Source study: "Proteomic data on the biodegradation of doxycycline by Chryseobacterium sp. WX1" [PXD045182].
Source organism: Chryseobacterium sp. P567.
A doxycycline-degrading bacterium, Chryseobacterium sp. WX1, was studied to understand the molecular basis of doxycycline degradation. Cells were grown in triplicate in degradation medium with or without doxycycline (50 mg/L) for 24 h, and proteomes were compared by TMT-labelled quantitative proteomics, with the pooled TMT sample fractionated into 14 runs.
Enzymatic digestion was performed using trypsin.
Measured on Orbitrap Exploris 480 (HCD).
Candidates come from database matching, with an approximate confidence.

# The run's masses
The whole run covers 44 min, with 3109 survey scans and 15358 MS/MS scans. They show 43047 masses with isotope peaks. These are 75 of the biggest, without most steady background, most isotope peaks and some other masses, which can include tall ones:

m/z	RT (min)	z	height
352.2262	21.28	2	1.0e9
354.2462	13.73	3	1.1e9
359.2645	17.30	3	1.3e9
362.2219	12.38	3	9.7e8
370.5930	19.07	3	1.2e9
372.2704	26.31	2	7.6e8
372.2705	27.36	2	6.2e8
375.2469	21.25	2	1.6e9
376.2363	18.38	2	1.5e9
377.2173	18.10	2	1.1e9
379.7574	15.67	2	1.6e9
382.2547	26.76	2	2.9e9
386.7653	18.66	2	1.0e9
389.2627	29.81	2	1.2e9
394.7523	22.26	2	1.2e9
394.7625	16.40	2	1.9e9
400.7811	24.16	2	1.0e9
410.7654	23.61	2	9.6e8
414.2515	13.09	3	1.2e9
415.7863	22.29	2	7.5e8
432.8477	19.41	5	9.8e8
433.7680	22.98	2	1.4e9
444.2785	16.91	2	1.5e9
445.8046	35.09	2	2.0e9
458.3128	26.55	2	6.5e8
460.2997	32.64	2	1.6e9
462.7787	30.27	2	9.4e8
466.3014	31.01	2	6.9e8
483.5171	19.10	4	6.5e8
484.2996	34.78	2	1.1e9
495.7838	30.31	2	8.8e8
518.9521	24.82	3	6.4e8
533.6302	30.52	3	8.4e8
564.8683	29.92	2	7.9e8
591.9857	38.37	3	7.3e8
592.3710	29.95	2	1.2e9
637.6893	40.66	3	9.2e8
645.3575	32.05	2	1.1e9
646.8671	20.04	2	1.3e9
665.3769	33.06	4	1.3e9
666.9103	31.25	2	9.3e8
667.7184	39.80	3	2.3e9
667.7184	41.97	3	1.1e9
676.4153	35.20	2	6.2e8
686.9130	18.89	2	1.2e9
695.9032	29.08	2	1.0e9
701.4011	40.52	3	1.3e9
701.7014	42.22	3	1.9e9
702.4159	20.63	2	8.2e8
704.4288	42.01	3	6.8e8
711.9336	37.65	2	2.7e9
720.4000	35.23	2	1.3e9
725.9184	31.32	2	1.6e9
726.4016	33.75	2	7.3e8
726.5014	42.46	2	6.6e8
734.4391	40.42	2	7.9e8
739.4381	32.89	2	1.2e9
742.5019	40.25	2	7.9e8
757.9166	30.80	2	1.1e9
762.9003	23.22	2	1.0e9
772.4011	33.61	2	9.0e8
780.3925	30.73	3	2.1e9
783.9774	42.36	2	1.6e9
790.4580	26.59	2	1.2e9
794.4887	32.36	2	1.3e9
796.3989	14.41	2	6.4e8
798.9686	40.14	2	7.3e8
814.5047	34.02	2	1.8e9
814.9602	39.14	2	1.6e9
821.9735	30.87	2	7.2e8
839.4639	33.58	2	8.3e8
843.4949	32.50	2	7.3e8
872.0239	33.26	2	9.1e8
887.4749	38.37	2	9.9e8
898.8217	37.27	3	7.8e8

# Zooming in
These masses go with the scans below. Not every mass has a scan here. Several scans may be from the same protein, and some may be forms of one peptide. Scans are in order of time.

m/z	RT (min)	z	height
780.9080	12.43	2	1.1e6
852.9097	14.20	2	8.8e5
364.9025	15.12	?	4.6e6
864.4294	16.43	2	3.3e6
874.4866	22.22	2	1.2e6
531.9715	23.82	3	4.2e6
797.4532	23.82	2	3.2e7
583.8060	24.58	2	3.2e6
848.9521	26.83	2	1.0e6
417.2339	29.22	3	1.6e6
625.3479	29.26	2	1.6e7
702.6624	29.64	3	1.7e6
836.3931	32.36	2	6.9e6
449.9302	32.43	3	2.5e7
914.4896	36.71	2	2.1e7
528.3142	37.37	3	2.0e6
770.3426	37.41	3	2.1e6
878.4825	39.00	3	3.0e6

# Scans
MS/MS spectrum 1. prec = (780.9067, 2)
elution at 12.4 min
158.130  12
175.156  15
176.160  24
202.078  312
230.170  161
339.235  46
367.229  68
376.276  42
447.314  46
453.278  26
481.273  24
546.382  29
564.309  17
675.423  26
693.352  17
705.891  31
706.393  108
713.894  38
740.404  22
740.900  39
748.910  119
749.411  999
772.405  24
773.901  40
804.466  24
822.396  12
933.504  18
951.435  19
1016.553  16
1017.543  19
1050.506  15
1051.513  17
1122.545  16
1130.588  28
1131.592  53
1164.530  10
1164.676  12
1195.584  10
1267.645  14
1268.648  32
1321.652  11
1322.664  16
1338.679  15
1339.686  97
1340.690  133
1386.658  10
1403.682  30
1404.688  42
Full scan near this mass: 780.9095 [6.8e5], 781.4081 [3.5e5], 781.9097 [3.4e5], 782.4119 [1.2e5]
Putative IDs:
1. [+229.1629]-HNM[+15.9949]EEEVAK[+229.1629]	high
Protein: Polysaccharide export protein (EU348_16760, A0A411DQV3, Chryseobacterium indologenes)
Peak annotations:
whole tag	230.17
a1	339.24
b1	367.23
y1	376.28
y2	447.31
a2	453.28
b2	481.27
y3	546.38
b3-CH4SO	564.31
y4	675.42
b4-CH4SO	693.35
precursor-CH4SO++	748.91
y5	804.47
b5-CH4SO	822.40
y6	933.50
b6-CH4SO	951.44
y7-CH4SO	1016.55
b7-CH4SO	1050.51
b7-CH4SO isotope	1051.51
y8-CH4SO	1130.59

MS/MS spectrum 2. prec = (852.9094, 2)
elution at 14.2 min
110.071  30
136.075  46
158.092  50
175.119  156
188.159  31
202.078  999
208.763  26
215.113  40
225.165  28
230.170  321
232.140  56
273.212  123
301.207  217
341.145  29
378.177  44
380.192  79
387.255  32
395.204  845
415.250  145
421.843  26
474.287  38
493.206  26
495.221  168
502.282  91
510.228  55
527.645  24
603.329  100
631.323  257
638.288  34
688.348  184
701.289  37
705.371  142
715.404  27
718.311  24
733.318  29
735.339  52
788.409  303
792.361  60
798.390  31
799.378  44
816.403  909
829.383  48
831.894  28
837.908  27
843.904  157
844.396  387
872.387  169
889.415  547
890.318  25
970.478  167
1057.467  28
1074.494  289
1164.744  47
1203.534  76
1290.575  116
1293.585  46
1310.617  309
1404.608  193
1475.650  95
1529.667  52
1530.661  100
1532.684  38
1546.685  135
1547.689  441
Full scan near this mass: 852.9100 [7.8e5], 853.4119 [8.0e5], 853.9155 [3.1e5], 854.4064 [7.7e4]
Putative IDs:
1. [+229.1629]-ANSEGQPGPQDYGR	very high
Protein: Alpha-glucuronidase (AOB46_00425, A0A0N0ZW71, Chryseobacterium indologenes)
Peak annotations:
imm. Y	136.08
y1-NH3	158.09
y1	175.12
y2-NH3	215.11
whole tag	230.17
y2	232.14
a1	273.21
b1	301.21
internal-PQD	341.15
y3-NH3	378.18
internal-QPGP	380.19
a2	387.26
y3	395.20
b2	415.25
a3	474.29
y4-NH3	493.21
internal-PGPQD	495.22
b3	502.28
y4	510.23
a4	603.33
b4	631.32
y5	638.29
b5	688.35
y6-NH3	718.31
y6	735.34
a6	788.41
y7	792.36
b6-H2O	798.39
b6-NH3	799.38
b6	816.40
precursor-H2O++	843.90
precursor-NH3++	844.40
y8-NH3	872.39
y8	889.42
b8	970.48
y10-NH3	1057.47
y10	1074.49
y11	1203.53
y12	1290.58
b11-NH3	1293.59
b11	1310.62
y13	1404.61

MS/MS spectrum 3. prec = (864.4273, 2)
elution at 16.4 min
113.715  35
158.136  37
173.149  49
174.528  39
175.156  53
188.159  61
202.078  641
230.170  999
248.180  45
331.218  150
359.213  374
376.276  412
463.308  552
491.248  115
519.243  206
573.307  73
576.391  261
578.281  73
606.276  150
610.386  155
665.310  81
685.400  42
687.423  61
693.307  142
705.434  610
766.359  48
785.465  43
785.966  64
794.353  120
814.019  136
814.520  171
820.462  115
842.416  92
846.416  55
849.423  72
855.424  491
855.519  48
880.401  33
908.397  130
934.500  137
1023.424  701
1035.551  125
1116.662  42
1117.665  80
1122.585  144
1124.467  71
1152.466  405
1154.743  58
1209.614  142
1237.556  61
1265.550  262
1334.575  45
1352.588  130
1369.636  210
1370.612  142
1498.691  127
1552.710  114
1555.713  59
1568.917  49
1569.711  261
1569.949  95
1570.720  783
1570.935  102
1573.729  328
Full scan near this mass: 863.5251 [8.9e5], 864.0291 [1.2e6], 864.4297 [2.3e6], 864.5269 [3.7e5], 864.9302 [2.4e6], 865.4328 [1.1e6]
Putative IDs:
1. [+229.1629]-EC[+57.0215]SSTNDEISK[+229.1629]	very high
Protein: Biotin--[acetyl-CoA-carboxylase] ligase (EG352_16240, A0A1Z3W6V3, Chryseobacterium indologenes)
Peak annotations:
whole tag	230.17
a1	331.22
b1	359.21
y1	376.28
y2	463.31
a2	491.25
b2	519.24
y3	576.39
a3	578.28
b3	606.28
a4	665.31
y4-H2O	687.42
b4	693.31
y4	705.43
a5	766.36
b5	794.35
y5	820.46
precursor-H2O++	855.42
a6	880.40
b6	908.40
y6	934.50
b7	1023.42
y7	1035.55
y8	1122.59
a8	1124.47
b8	1152.47
y9	1209.61
a9	1237.56
b9	1265.55
b10-H2O	1334.58
b10	1352.59
y10	1369.64

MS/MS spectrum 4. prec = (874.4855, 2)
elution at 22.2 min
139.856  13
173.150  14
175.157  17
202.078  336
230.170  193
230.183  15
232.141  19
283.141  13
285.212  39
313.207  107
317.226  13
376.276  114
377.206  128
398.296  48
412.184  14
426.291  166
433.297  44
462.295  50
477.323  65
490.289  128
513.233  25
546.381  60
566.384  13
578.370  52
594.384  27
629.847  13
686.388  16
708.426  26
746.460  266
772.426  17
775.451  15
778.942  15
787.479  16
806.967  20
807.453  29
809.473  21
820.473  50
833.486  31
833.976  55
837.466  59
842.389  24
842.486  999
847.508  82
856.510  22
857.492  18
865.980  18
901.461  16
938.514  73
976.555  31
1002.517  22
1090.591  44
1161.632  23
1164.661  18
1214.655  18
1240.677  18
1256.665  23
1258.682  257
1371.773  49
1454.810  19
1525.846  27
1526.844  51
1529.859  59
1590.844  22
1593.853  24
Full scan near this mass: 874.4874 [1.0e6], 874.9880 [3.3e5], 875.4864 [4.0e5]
Putative IDs:
1. [+229.1629]-M[+15.9949]LPANETPATTK[+229.1629]	very high
Protein: Peptidase T (pepT, A0A411DRV4, Chryseobacterium indologenes)
Peak annotations:
whole tag	230.17
internal-PAN	283.14
y1	376.28
b1	377.21
internal-PANE	412.18
b2-CH4SO	426.29
a2	462.30
y2	477.32
b2	490.29
internal-PANET	513.23
y3	578.37
b4-CH4SO	594.38
y10++	629.85
y11++	686.39
b5-CH4SO	708.43
y5	746.46
b5	772.43
b6-CH4SO	837.47
precursor-CH4SO++	842.49
y6	847.51
precursor-NH3++	865.98
b6	901.46
b7-CH4SO	938.51
y7	976.56
b7	1002.52
y8	1090.59
y9	1161.63
y10-H2O	1240.68
y10	1258.68
y11	1371.77

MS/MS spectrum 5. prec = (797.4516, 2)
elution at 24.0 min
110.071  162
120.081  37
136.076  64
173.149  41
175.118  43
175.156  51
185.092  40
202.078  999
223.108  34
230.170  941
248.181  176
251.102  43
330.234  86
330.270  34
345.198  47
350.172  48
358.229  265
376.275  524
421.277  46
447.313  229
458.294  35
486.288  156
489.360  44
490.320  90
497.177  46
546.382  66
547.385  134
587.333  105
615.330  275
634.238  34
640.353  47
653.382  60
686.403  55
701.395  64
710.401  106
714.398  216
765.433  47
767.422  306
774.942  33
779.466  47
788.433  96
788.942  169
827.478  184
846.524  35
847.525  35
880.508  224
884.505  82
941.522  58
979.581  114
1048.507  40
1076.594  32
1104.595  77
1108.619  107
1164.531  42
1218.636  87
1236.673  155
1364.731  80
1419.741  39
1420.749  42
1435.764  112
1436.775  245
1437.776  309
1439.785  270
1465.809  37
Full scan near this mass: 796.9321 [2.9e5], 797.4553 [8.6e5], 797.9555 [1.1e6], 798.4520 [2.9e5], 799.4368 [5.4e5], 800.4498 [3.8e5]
Putative IDs:
1. [+229.1629]-QQEVLGGYNK[+229.1629]	very high
Protein: Proline-specific endopeptidase (AOB46_03455, A0A0N0ZY24, Chryseobacterium indologenes)
Peak annotations:
imm. Y	136.08
whole tag	230.17
a1	330.23
b1	358.23
y1	376.28
a2	458.29
b2	486.29
y2	490.32
a3	587.33
b3	615.33
y3	653.38
a4	686.40
y4	710.40
b4	714.40
y5	767.42
precursor-NH3++	788.94
b5	827.48
y6	880.51
b6	884.51
b7	941.52
y7	979.58
a8	1076.59
b8	1104.60
y8	1108.62
b9	1218.64
y9	1236.67

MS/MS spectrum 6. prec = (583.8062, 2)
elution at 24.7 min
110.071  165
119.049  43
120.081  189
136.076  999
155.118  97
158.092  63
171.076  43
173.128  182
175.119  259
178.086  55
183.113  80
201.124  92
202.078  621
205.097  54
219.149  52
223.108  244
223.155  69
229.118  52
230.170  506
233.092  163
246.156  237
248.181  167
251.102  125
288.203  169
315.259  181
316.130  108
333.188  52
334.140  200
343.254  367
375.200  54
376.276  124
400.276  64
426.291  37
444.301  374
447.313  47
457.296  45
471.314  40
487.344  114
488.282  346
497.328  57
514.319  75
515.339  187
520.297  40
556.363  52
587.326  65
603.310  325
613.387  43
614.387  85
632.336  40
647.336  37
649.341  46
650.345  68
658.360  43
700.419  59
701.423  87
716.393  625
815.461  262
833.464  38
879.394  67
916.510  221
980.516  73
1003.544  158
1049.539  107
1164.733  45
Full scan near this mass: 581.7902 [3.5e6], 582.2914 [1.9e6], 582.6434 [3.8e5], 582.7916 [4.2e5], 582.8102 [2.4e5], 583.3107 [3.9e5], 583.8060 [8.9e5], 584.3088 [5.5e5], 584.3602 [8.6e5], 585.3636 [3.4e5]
Putative IDs:
1. YSTVIDIEAR	very high
Protein: Glutamine synthetase type III (EU348_18090, A0A411DRI2, Chryseobacterium indologenes)
Peak annotations:
imm. Y	136.08
y1-NH3	158.09
internal-TV-CO	173.13
y1	175.12
internal-TV-H2O	183.11
internal-TV	201.12
a2	223.11
internal-ID	229.12
b2-H2O	233.09
y2	246.16
b2	251.10
b3-H2O	334.14
y3	375.20
y4	488.28
y5	603.31
y6	716.39
y7	815.46
y8	916.51
y9	1003.54

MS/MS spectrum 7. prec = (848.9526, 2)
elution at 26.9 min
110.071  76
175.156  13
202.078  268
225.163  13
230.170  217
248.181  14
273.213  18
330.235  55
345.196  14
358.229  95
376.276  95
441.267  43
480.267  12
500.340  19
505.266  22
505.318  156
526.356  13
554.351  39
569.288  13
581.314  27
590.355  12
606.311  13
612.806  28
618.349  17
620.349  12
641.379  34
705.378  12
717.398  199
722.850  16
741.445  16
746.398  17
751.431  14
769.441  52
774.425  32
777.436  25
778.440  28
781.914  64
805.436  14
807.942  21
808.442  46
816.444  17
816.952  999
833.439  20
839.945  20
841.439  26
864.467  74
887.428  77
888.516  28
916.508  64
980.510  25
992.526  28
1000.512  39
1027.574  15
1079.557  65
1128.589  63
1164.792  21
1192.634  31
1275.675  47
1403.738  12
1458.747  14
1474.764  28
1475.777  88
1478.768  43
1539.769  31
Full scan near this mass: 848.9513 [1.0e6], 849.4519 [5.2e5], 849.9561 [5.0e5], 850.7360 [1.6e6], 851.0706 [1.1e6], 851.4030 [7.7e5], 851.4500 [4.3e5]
Putative IDs:
1. [+229.1629]-QM[+15.9949]LSQFPDEK[+229.1629]	very high
Protein: Peptidylprolyl isomerase (EU348_16520, A0A411DQT4, Chryseobacterium indologenes)
Peak annotations:
whole tag	230.17
a1	330.24
b1	358.23
y1	376.28
b2-CH4SO	441.27
b2	505.27
y2	505.32
b3-CH4SO	554.35
a3	590.36
b3	618.35
y3	620.35
b4-CH4SO	641.38
b4	705.38
y4	717.40
b5-CH4SO	769.44
precursor-CH4SO++	816.95
b5	833.44
precursor-H2O++	839.95
y5	864.47
b6-CH4SO	916.51
b6	980.51
y6	992.53
y7	1079.56
b8-CH4SO	1128.59
y8	1192.63
y9-CH4SO	1275.68

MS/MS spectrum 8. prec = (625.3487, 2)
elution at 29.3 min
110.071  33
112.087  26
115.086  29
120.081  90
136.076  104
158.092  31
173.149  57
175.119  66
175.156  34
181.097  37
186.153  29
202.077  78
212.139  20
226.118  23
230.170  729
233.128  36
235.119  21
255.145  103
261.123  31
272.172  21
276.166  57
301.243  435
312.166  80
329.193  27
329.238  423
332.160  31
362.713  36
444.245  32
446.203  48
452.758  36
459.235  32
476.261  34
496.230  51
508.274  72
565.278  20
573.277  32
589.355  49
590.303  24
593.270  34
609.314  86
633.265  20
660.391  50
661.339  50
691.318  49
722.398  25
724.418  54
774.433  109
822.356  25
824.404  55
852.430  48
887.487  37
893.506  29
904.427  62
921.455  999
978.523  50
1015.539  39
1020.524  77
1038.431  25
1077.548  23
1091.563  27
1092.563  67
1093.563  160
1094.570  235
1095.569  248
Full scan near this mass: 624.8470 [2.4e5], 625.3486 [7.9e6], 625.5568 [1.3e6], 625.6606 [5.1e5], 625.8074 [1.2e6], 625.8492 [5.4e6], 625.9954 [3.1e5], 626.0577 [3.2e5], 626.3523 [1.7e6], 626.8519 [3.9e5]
Putative IDs:
1. [+229.1629]-VPYANFGPR	very high
Protein: Glutathione-dependent formaldehyde dehydrogenase (EU348_10755, A0A411DMQ7, Chryseobacterium indologenes)
Peak annotations:
imm. R-NH3	112.09
imm. F	120.08
imm. Y	136.08
y1-NH3	158.09
y1	175.12
whole tag	230.17
internal-PY-CO	233.13
y2-NH3	255.15
internal-PY	261.12
y2	272.17
a1	301.24
y3-NH3	312.17
y3	329.19
b1	329.24
internal-PYA	332.16
internal-PYAN	446.20
y4-NH3	459.24
y4	476.26
y5-NH3	573.28
b3	589.36
y5	590.30
internal-PYANF	593.27
b4	660.39
y6	661.34
b5	774.43
y7	824.40
y8-NH3	904.43
y8	921.46
b7	978.52

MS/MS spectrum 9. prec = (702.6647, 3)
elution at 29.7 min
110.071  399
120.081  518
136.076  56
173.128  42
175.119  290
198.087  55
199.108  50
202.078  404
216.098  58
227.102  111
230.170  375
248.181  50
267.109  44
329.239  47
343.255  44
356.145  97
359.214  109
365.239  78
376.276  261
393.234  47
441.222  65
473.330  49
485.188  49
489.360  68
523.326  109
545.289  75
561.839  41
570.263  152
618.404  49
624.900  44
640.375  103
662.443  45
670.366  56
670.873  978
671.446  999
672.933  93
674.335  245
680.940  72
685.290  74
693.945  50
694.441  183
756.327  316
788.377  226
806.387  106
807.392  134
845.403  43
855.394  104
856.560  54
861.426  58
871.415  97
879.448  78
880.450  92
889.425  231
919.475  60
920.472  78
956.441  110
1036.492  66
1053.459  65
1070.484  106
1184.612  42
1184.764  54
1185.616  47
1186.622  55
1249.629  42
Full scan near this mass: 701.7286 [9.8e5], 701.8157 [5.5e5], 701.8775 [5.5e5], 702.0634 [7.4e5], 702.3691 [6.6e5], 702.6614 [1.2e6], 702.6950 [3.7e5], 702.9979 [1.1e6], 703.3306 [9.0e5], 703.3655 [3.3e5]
Putative IDs:
1. [+229.1629]-EWENTFNTVADEHER	very high
Protein: NAD(P)/FAD-dependent oxidoreductase (EU348_12930, A0A411DNT7, Chryseobacterium indologenes)
Peak annotations:
imm. H	110.07
imm. F	120.08
y1	175.12
whole tag	230.17
b1	359.21
y3	441.22
b2	545.29
y4	570.26
b3	674.34
y5	685.29
y6	756.33
b4	788.38
y7	855.39
a5	861.43
b5-H2O	871.42
b5	889.43
y8	956.44
b6	1036.49
y9-NH3	1053.46
y9	1070.48

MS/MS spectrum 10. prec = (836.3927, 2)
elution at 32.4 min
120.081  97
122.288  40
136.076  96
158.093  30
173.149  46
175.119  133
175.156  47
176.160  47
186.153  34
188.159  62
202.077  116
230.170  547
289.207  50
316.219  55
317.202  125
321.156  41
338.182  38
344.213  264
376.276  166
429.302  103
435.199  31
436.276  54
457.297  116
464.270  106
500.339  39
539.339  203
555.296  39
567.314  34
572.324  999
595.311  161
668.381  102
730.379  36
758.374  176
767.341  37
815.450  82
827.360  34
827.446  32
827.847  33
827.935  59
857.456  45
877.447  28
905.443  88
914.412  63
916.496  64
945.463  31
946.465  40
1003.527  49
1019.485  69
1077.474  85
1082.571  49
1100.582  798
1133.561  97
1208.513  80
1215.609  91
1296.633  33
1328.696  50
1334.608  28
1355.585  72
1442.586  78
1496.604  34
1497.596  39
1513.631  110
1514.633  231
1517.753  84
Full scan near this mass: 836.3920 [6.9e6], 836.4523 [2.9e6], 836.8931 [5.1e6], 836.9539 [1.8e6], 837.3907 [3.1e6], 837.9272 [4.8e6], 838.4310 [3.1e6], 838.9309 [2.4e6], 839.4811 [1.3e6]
Putative IDs:
1. [+229.1629]-SFMYFNNSNYR	very high
Protein: Bacteriophage abortive infection AbiH (AOB46_12435, A0A0N0ZUE7, Chryseobacterium indologenes)
Peak annotations:
imm. F	120.08
imm. Y	136.08
y1-NH3	158.09
y1	175.12
whole tag	230.17
a1	289.21
b1	317.20
y2-NH3	321.16
y2	338.18
y3-NH3	435.20
a2	436.28
b2	464.27
a3	567.31
b3	595.31
a4	730.38
b4	758.37
y6	767.34
a5	877.45
b5	905.44
y7	914.41
b6	1019.49
y8	1077.47
y9	1208.51
b9	1334.61
y10	1355.59

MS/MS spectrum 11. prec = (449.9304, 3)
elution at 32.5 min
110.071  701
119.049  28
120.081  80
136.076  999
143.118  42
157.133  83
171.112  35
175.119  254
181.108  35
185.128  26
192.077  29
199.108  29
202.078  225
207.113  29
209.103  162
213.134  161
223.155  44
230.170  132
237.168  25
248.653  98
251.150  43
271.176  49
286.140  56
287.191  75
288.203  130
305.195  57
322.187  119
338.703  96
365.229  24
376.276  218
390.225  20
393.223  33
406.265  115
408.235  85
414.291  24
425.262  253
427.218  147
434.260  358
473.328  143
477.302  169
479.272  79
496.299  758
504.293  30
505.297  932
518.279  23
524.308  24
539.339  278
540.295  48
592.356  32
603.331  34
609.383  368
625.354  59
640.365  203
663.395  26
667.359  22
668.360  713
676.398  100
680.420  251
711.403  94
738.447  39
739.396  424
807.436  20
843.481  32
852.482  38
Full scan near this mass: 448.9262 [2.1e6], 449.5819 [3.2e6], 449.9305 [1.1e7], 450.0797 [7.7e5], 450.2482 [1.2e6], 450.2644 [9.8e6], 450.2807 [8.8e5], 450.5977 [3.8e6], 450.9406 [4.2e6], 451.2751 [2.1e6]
Putative IDs:
1. [+229.1629]-GFAYAIAHIR	very high
Protein: Proline-specific endopeptidase (AOB46_03455, A0A0N0ZY24, Chryseobacterium indologenes)
Peak annotations:
imm. H	110.07
imm. F	120.08
imm. Y	136.08
internal-AI-CO	157.13
y1	175.12
internal-AH-CO	181.11
internal-AI	185.13
internal-AH	209.10
y3++	213.13
internal-HI-CO	223.16
whole tag	230.17
y4++	248.65
internal-HI	251.15
y2-NH3	271.18
b1	287.19
y2	288.20
y5++	305.20
internal-IAH	322.19
internal-AIAH	393.22
a2	406.27
y3-NH3	408.24
y3	425.26
b2	434.26
a3	477.30
y4-NH3	479.27
y4	496.30
b3	505.30
y5-NH3	592.36
y5	609.38
a4	640.37
y6-NH3	663.40
b4	668.36
y6	680.42
a5	711.40
b5	739.40
y7	843.48
b6	852.48

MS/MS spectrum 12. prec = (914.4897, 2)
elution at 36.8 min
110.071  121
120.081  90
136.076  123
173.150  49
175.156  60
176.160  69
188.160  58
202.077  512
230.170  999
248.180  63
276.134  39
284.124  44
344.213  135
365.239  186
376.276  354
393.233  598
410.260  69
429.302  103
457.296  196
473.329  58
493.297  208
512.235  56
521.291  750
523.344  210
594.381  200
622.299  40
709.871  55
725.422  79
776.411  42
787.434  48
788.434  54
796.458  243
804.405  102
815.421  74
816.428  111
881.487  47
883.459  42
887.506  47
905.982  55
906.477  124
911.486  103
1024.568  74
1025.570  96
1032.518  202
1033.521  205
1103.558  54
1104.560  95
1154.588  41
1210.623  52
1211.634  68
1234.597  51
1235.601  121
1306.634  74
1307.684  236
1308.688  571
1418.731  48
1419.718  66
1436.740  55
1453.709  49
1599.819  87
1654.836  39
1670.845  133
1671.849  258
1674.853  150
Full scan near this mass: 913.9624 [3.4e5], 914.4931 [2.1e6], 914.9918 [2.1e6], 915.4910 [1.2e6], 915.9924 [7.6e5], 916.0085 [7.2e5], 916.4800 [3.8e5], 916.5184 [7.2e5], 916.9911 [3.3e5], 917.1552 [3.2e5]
Putative IDs:
1. [+229.1629]-YQPGELDAMAFK[+229.1629]	very high
Protein: beta-N-acetylhexosaminidase (EU348_19835, A0A411DSG0, Chryseobacterium indologenes)
Peak annotations:
imm. F	120.08
imm. Y	136.08
whole tag	230.17
internal-PGE	284.12
a1	365.24
y1	376.28
b1	393.23
a2	493.30
internal-PGELD	512.24
b2	521.29
y2	523.34
y3	594.38
y4	725.42
a5	776.41
y5	796.46
b5	804.41
precursor-NH3++	905.98
y6	911.49
y7	1024.57
b7	1032.52
b7 isotope	1033.52
b8	1103.56
y9	1210.62
y9 isotope	1211.63
b9	1234.60
y10	1307.68
y11-NH3	1418.73

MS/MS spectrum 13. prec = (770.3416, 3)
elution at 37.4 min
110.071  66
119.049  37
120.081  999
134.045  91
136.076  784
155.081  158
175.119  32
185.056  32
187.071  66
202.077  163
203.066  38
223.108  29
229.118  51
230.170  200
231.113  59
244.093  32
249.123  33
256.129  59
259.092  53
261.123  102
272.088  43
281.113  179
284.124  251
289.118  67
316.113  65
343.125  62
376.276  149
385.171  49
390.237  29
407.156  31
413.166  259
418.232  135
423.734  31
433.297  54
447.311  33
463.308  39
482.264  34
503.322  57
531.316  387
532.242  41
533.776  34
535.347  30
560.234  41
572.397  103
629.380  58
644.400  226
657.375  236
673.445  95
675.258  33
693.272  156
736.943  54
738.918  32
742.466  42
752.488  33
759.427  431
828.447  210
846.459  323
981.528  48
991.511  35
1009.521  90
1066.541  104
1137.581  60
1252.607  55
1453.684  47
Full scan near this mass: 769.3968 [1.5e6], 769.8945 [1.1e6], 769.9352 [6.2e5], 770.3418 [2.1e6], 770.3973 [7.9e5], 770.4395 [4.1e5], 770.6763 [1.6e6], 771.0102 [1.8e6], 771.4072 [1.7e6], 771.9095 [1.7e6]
Putative IDs:
1. [+229.1629]-GMIIDSYGADSNYPGEEFD	very high
Protein: Phosphoribosylpyrophosphate synthetase (EU348_19715, A0A411DSE5, Chryseobacterium indologenes)
Peak annotations:
imm. F	120.08
y1	134.05
imm. Y	136.08
internal-PG	155.08
internal-DS-H2O	185.06
internal-AD	187.07
internal-DS	203.07
internal-ID	229.12
whole tag	230.17
internal-GAD	244.09
internal-EE	259.09
internal-YP	261.12
y2	281.11
internal-PGE	284.12
internal-GEE	316.11
a2	390.24
internal-YGAD	407.16
internal-PGEE	413.17
b2	418.23
a3	503.32
b3	531.32
internal-PGEEF	560.23
b4	644.40
y6-H2O	675.26
y6	693.27
b5	759.43
b6-H2O	828.45
b6	846.46
a7	981.53
b7-H2O	991.51
b7	1009.52
b8	1066.54
b9	1137.58
b10	1252.61
b12	1453.68

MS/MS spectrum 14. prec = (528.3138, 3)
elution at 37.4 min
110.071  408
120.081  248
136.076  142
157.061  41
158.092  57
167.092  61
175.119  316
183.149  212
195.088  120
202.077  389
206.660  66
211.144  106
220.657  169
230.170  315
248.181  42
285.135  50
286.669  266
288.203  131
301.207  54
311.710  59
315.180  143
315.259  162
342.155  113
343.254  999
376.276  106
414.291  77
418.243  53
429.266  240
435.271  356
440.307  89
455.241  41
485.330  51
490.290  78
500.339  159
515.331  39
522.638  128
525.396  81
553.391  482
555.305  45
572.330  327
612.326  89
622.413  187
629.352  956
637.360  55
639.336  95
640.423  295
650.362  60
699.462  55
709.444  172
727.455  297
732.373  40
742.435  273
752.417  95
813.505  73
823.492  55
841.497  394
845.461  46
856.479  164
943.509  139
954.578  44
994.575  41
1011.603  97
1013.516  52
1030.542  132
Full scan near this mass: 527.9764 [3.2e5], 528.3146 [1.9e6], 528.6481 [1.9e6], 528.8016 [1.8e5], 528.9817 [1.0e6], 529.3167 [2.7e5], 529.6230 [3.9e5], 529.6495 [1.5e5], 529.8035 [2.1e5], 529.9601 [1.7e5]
Putative IDs:
1. [+229.1629]-LPLSSNLGHFLR	very high
Protein: Ligase-associated DNA damage response DEXH box helicase (EU348_10645, A0A411DMN6, Chryseobacterium indologenes)
Peak annotations:
imm. H	110.07
imm. F	120.08
y1-NH3	158.09
internal-GH-CO	167.09
y1	175.12
internal-PL-CO	183.15
internal-GH	195.09
internal-PL	211.14
whole tag	230.17
internal-HF	285.14
y4++	286.67
y2	288.20
y5++	315.18
a1	315.26
internal-GHF	342.16
b1	343.25
y3-NH3	418.24
y3	435.27
b2	440.31
internal-LGHF	455.24
precursor-NH3+++	522.64
a3	525.40
b3	553.39
y4-NH3	555.31
y4	572.33
y5-NH3	612.33
b4-H2O	622.41
y5	629.35
b4	640.42
a5	699.46
b5-H2O	709.44
b5	727.46
y6	742.44
a6	813.51
b6-H2O	823.49
b6	841.50
y7	856.48
y8	943.51
b7	954.58
b8-NH3	994.58
b8	1011.60
y9-NH3	1013.52
y9	1030.54

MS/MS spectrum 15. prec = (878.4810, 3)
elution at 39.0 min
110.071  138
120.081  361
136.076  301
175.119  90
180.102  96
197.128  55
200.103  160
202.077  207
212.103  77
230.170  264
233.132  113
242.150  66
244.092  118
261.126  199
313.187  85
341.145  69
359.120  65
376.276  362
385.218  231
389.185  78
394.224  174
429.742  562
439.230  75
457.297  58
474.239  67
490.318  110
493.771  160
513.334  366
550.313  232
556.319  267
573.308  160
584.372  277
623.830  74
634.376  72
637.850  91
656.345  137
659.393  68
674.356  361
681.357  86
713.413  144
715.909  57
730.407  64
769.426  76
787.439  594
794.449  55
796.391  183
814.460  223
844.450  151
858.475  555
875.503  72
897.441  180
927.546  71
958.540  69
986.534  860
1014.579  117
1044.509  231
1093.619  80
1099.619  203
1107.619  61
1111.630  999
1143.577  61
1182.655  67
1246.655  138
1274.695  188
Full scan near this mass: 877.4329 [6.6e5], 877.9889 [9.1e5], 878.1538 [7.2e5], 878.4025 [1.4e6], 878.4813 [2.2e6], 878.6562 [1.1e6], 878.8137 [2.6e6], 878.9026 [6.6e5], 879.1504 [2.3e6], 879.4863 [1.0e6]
Putative IDs:
1. [+229.1629]-DEVTLAQIM[+15.9949]IYPSLTEAHK[+229.1629]	very high
Protein: Peptidylprolyl isomerase (EU348_16520, A0A411DQT4, Chryseobacterium indologenes)
Peak annotations:
imm. H	110.07
imm. Y	136.08
internal-AQ	200.10
whole tag	230.17
internal-IM[+15.9949]-CO	233.13
internal-QI	242.15
internal-IM[+15.9949]	261.13
internal-LAQ	313.19
y1	376.28
internal-QIM[+15.9949]	389.19
b2	474.24
y2	513.33
y8++	556.32
b3	573.31
y3	584.37
y9++	637.85
b4-H2O	656.35
b4	674.36
y4	713.41
b5-H2O	769.43
b5	787.44
y5	814.46
b6	858.48
y6	927.55
a7	958.54
b7	986.53
y7	1014.58
y8-H2O	1093.62
b8	1099.62
y8	1111.63
b9-CH4SO	1182.66
b9	1246.66
y9	1274.70

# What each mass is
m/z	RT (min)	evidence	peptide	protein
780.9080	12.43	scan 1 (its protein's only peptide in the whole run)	[+229.1629]-HNM[+15.9949]EEEVAK[+229.1629]	Polysaccharide export protein (A0A411DQV3) (rests on one peptide)
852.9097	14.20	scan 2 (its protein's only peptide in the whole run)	[+229.1629]-ANSEGQPGPQDYGR	Alpha-glucuronidase (A0A0N0ZW71) (rests on one peptide)
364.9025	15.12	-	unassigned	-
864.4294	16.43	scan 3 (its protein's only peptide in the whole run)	[+229.1629]-EC[+57.0215]SSTNDEISK[+229.1629]	Biotin--[acetyl-CoA-carboxylase] ligase (A0A1Z3W6V3) (rests on one peptide)
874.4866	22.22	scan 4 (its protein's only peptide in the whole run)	[+229.1629]-M[+15.9949]LPANETPATTK[+229.1629]	pepT (rests on one peptide)
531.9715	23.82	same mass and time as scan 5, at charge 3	[+229.1629]-QQEVLGGYNK[+229.1629]	Proline-specific endopeptidase (A0A0N0ZY24)
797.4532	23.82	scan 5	[+229.1629]-QQEVLGGYNK[+229.1629]	Proline-specific endopeptidase (A0A0N0ZY24)
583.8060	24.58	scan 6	YSTVIDIEAR	Glutamine synthetase type III (A0A411DRI2)
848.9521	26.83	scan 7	[+229.1629]-QM[+15.9949]LSQFPDEK[+229.1629]	Peptidylprolyl isomerase (A0A411DQT4)
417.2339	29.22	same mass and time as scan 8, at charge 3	[+229.1629]-VPYANFGPR	Glutathione-dependent formaldehyde dehydrogenase (A0A411DMQ7)
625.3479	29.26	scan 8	[+229.1629]-VPYANFGPR	Glutathione-dependent formaldehyde dehydrogenase (A0A411DMQ7)
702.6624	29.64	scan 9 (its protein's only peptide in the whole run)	[+229.1629]-EWENTFNTVADEHER	NAD(P)/FAD-dependent oxidoreductase (A0A411DNT7) (rests on one peptide)
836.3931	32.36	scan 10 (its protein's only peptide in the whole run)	[+229.1629]-SFMYFNNSNYR	Bacteriophage abortive infection AbiH (A0A0N0ZUE7) (rests on one peptide)
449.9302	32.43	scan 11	[+229.1629]-GFAYAIAHIR	Proline-specific endopeptidase (A0A0N0ZY24)
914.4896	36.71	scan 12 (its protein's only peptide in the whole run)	[+229.1629]-YQPGELDAMAFK[+229.1629]	beta-N-acetylhexosaminidase (A0A411DSG0) (rests on one peptide)
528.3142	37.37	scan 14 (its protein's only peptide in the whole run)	[+229.1629]-LPLSSNLGHFLR	Ligase-associated DNA damage response DEXH box helicase (A0A411DMN6) (rests on one peptide)
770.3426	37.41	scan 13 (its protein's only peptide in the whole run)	[+229.1629]-GMIIDSYGADSNYPGEEFD	Phosphoribosylpyrophosphate synthetase (A0A411DSE5) (rests on one peptide)
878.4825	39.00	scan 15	[+229.1629]-DEVTLAQIM[+15.9949]IYPSLTEAHK[+229.1629]	Peptidylprolyl isomerase (A0A411DQT4)

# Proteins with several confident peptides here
- Scans 5 and 11: 2 peptides of Proline-specific endopeptidase (AOB46_03455, A0A0N0ZY24, Chryseobacterium indologenes). These scans cover residues 429-438 and 501-510 of its 707 residues.
- Scans 7 and 15: 2 peptides of Peptidylprolyl isomerase (EU348_16520, A0A411DQT4, Chryseobacterium indologenes). These scans cover residues 107-116 and 178-196 of its 455 residues.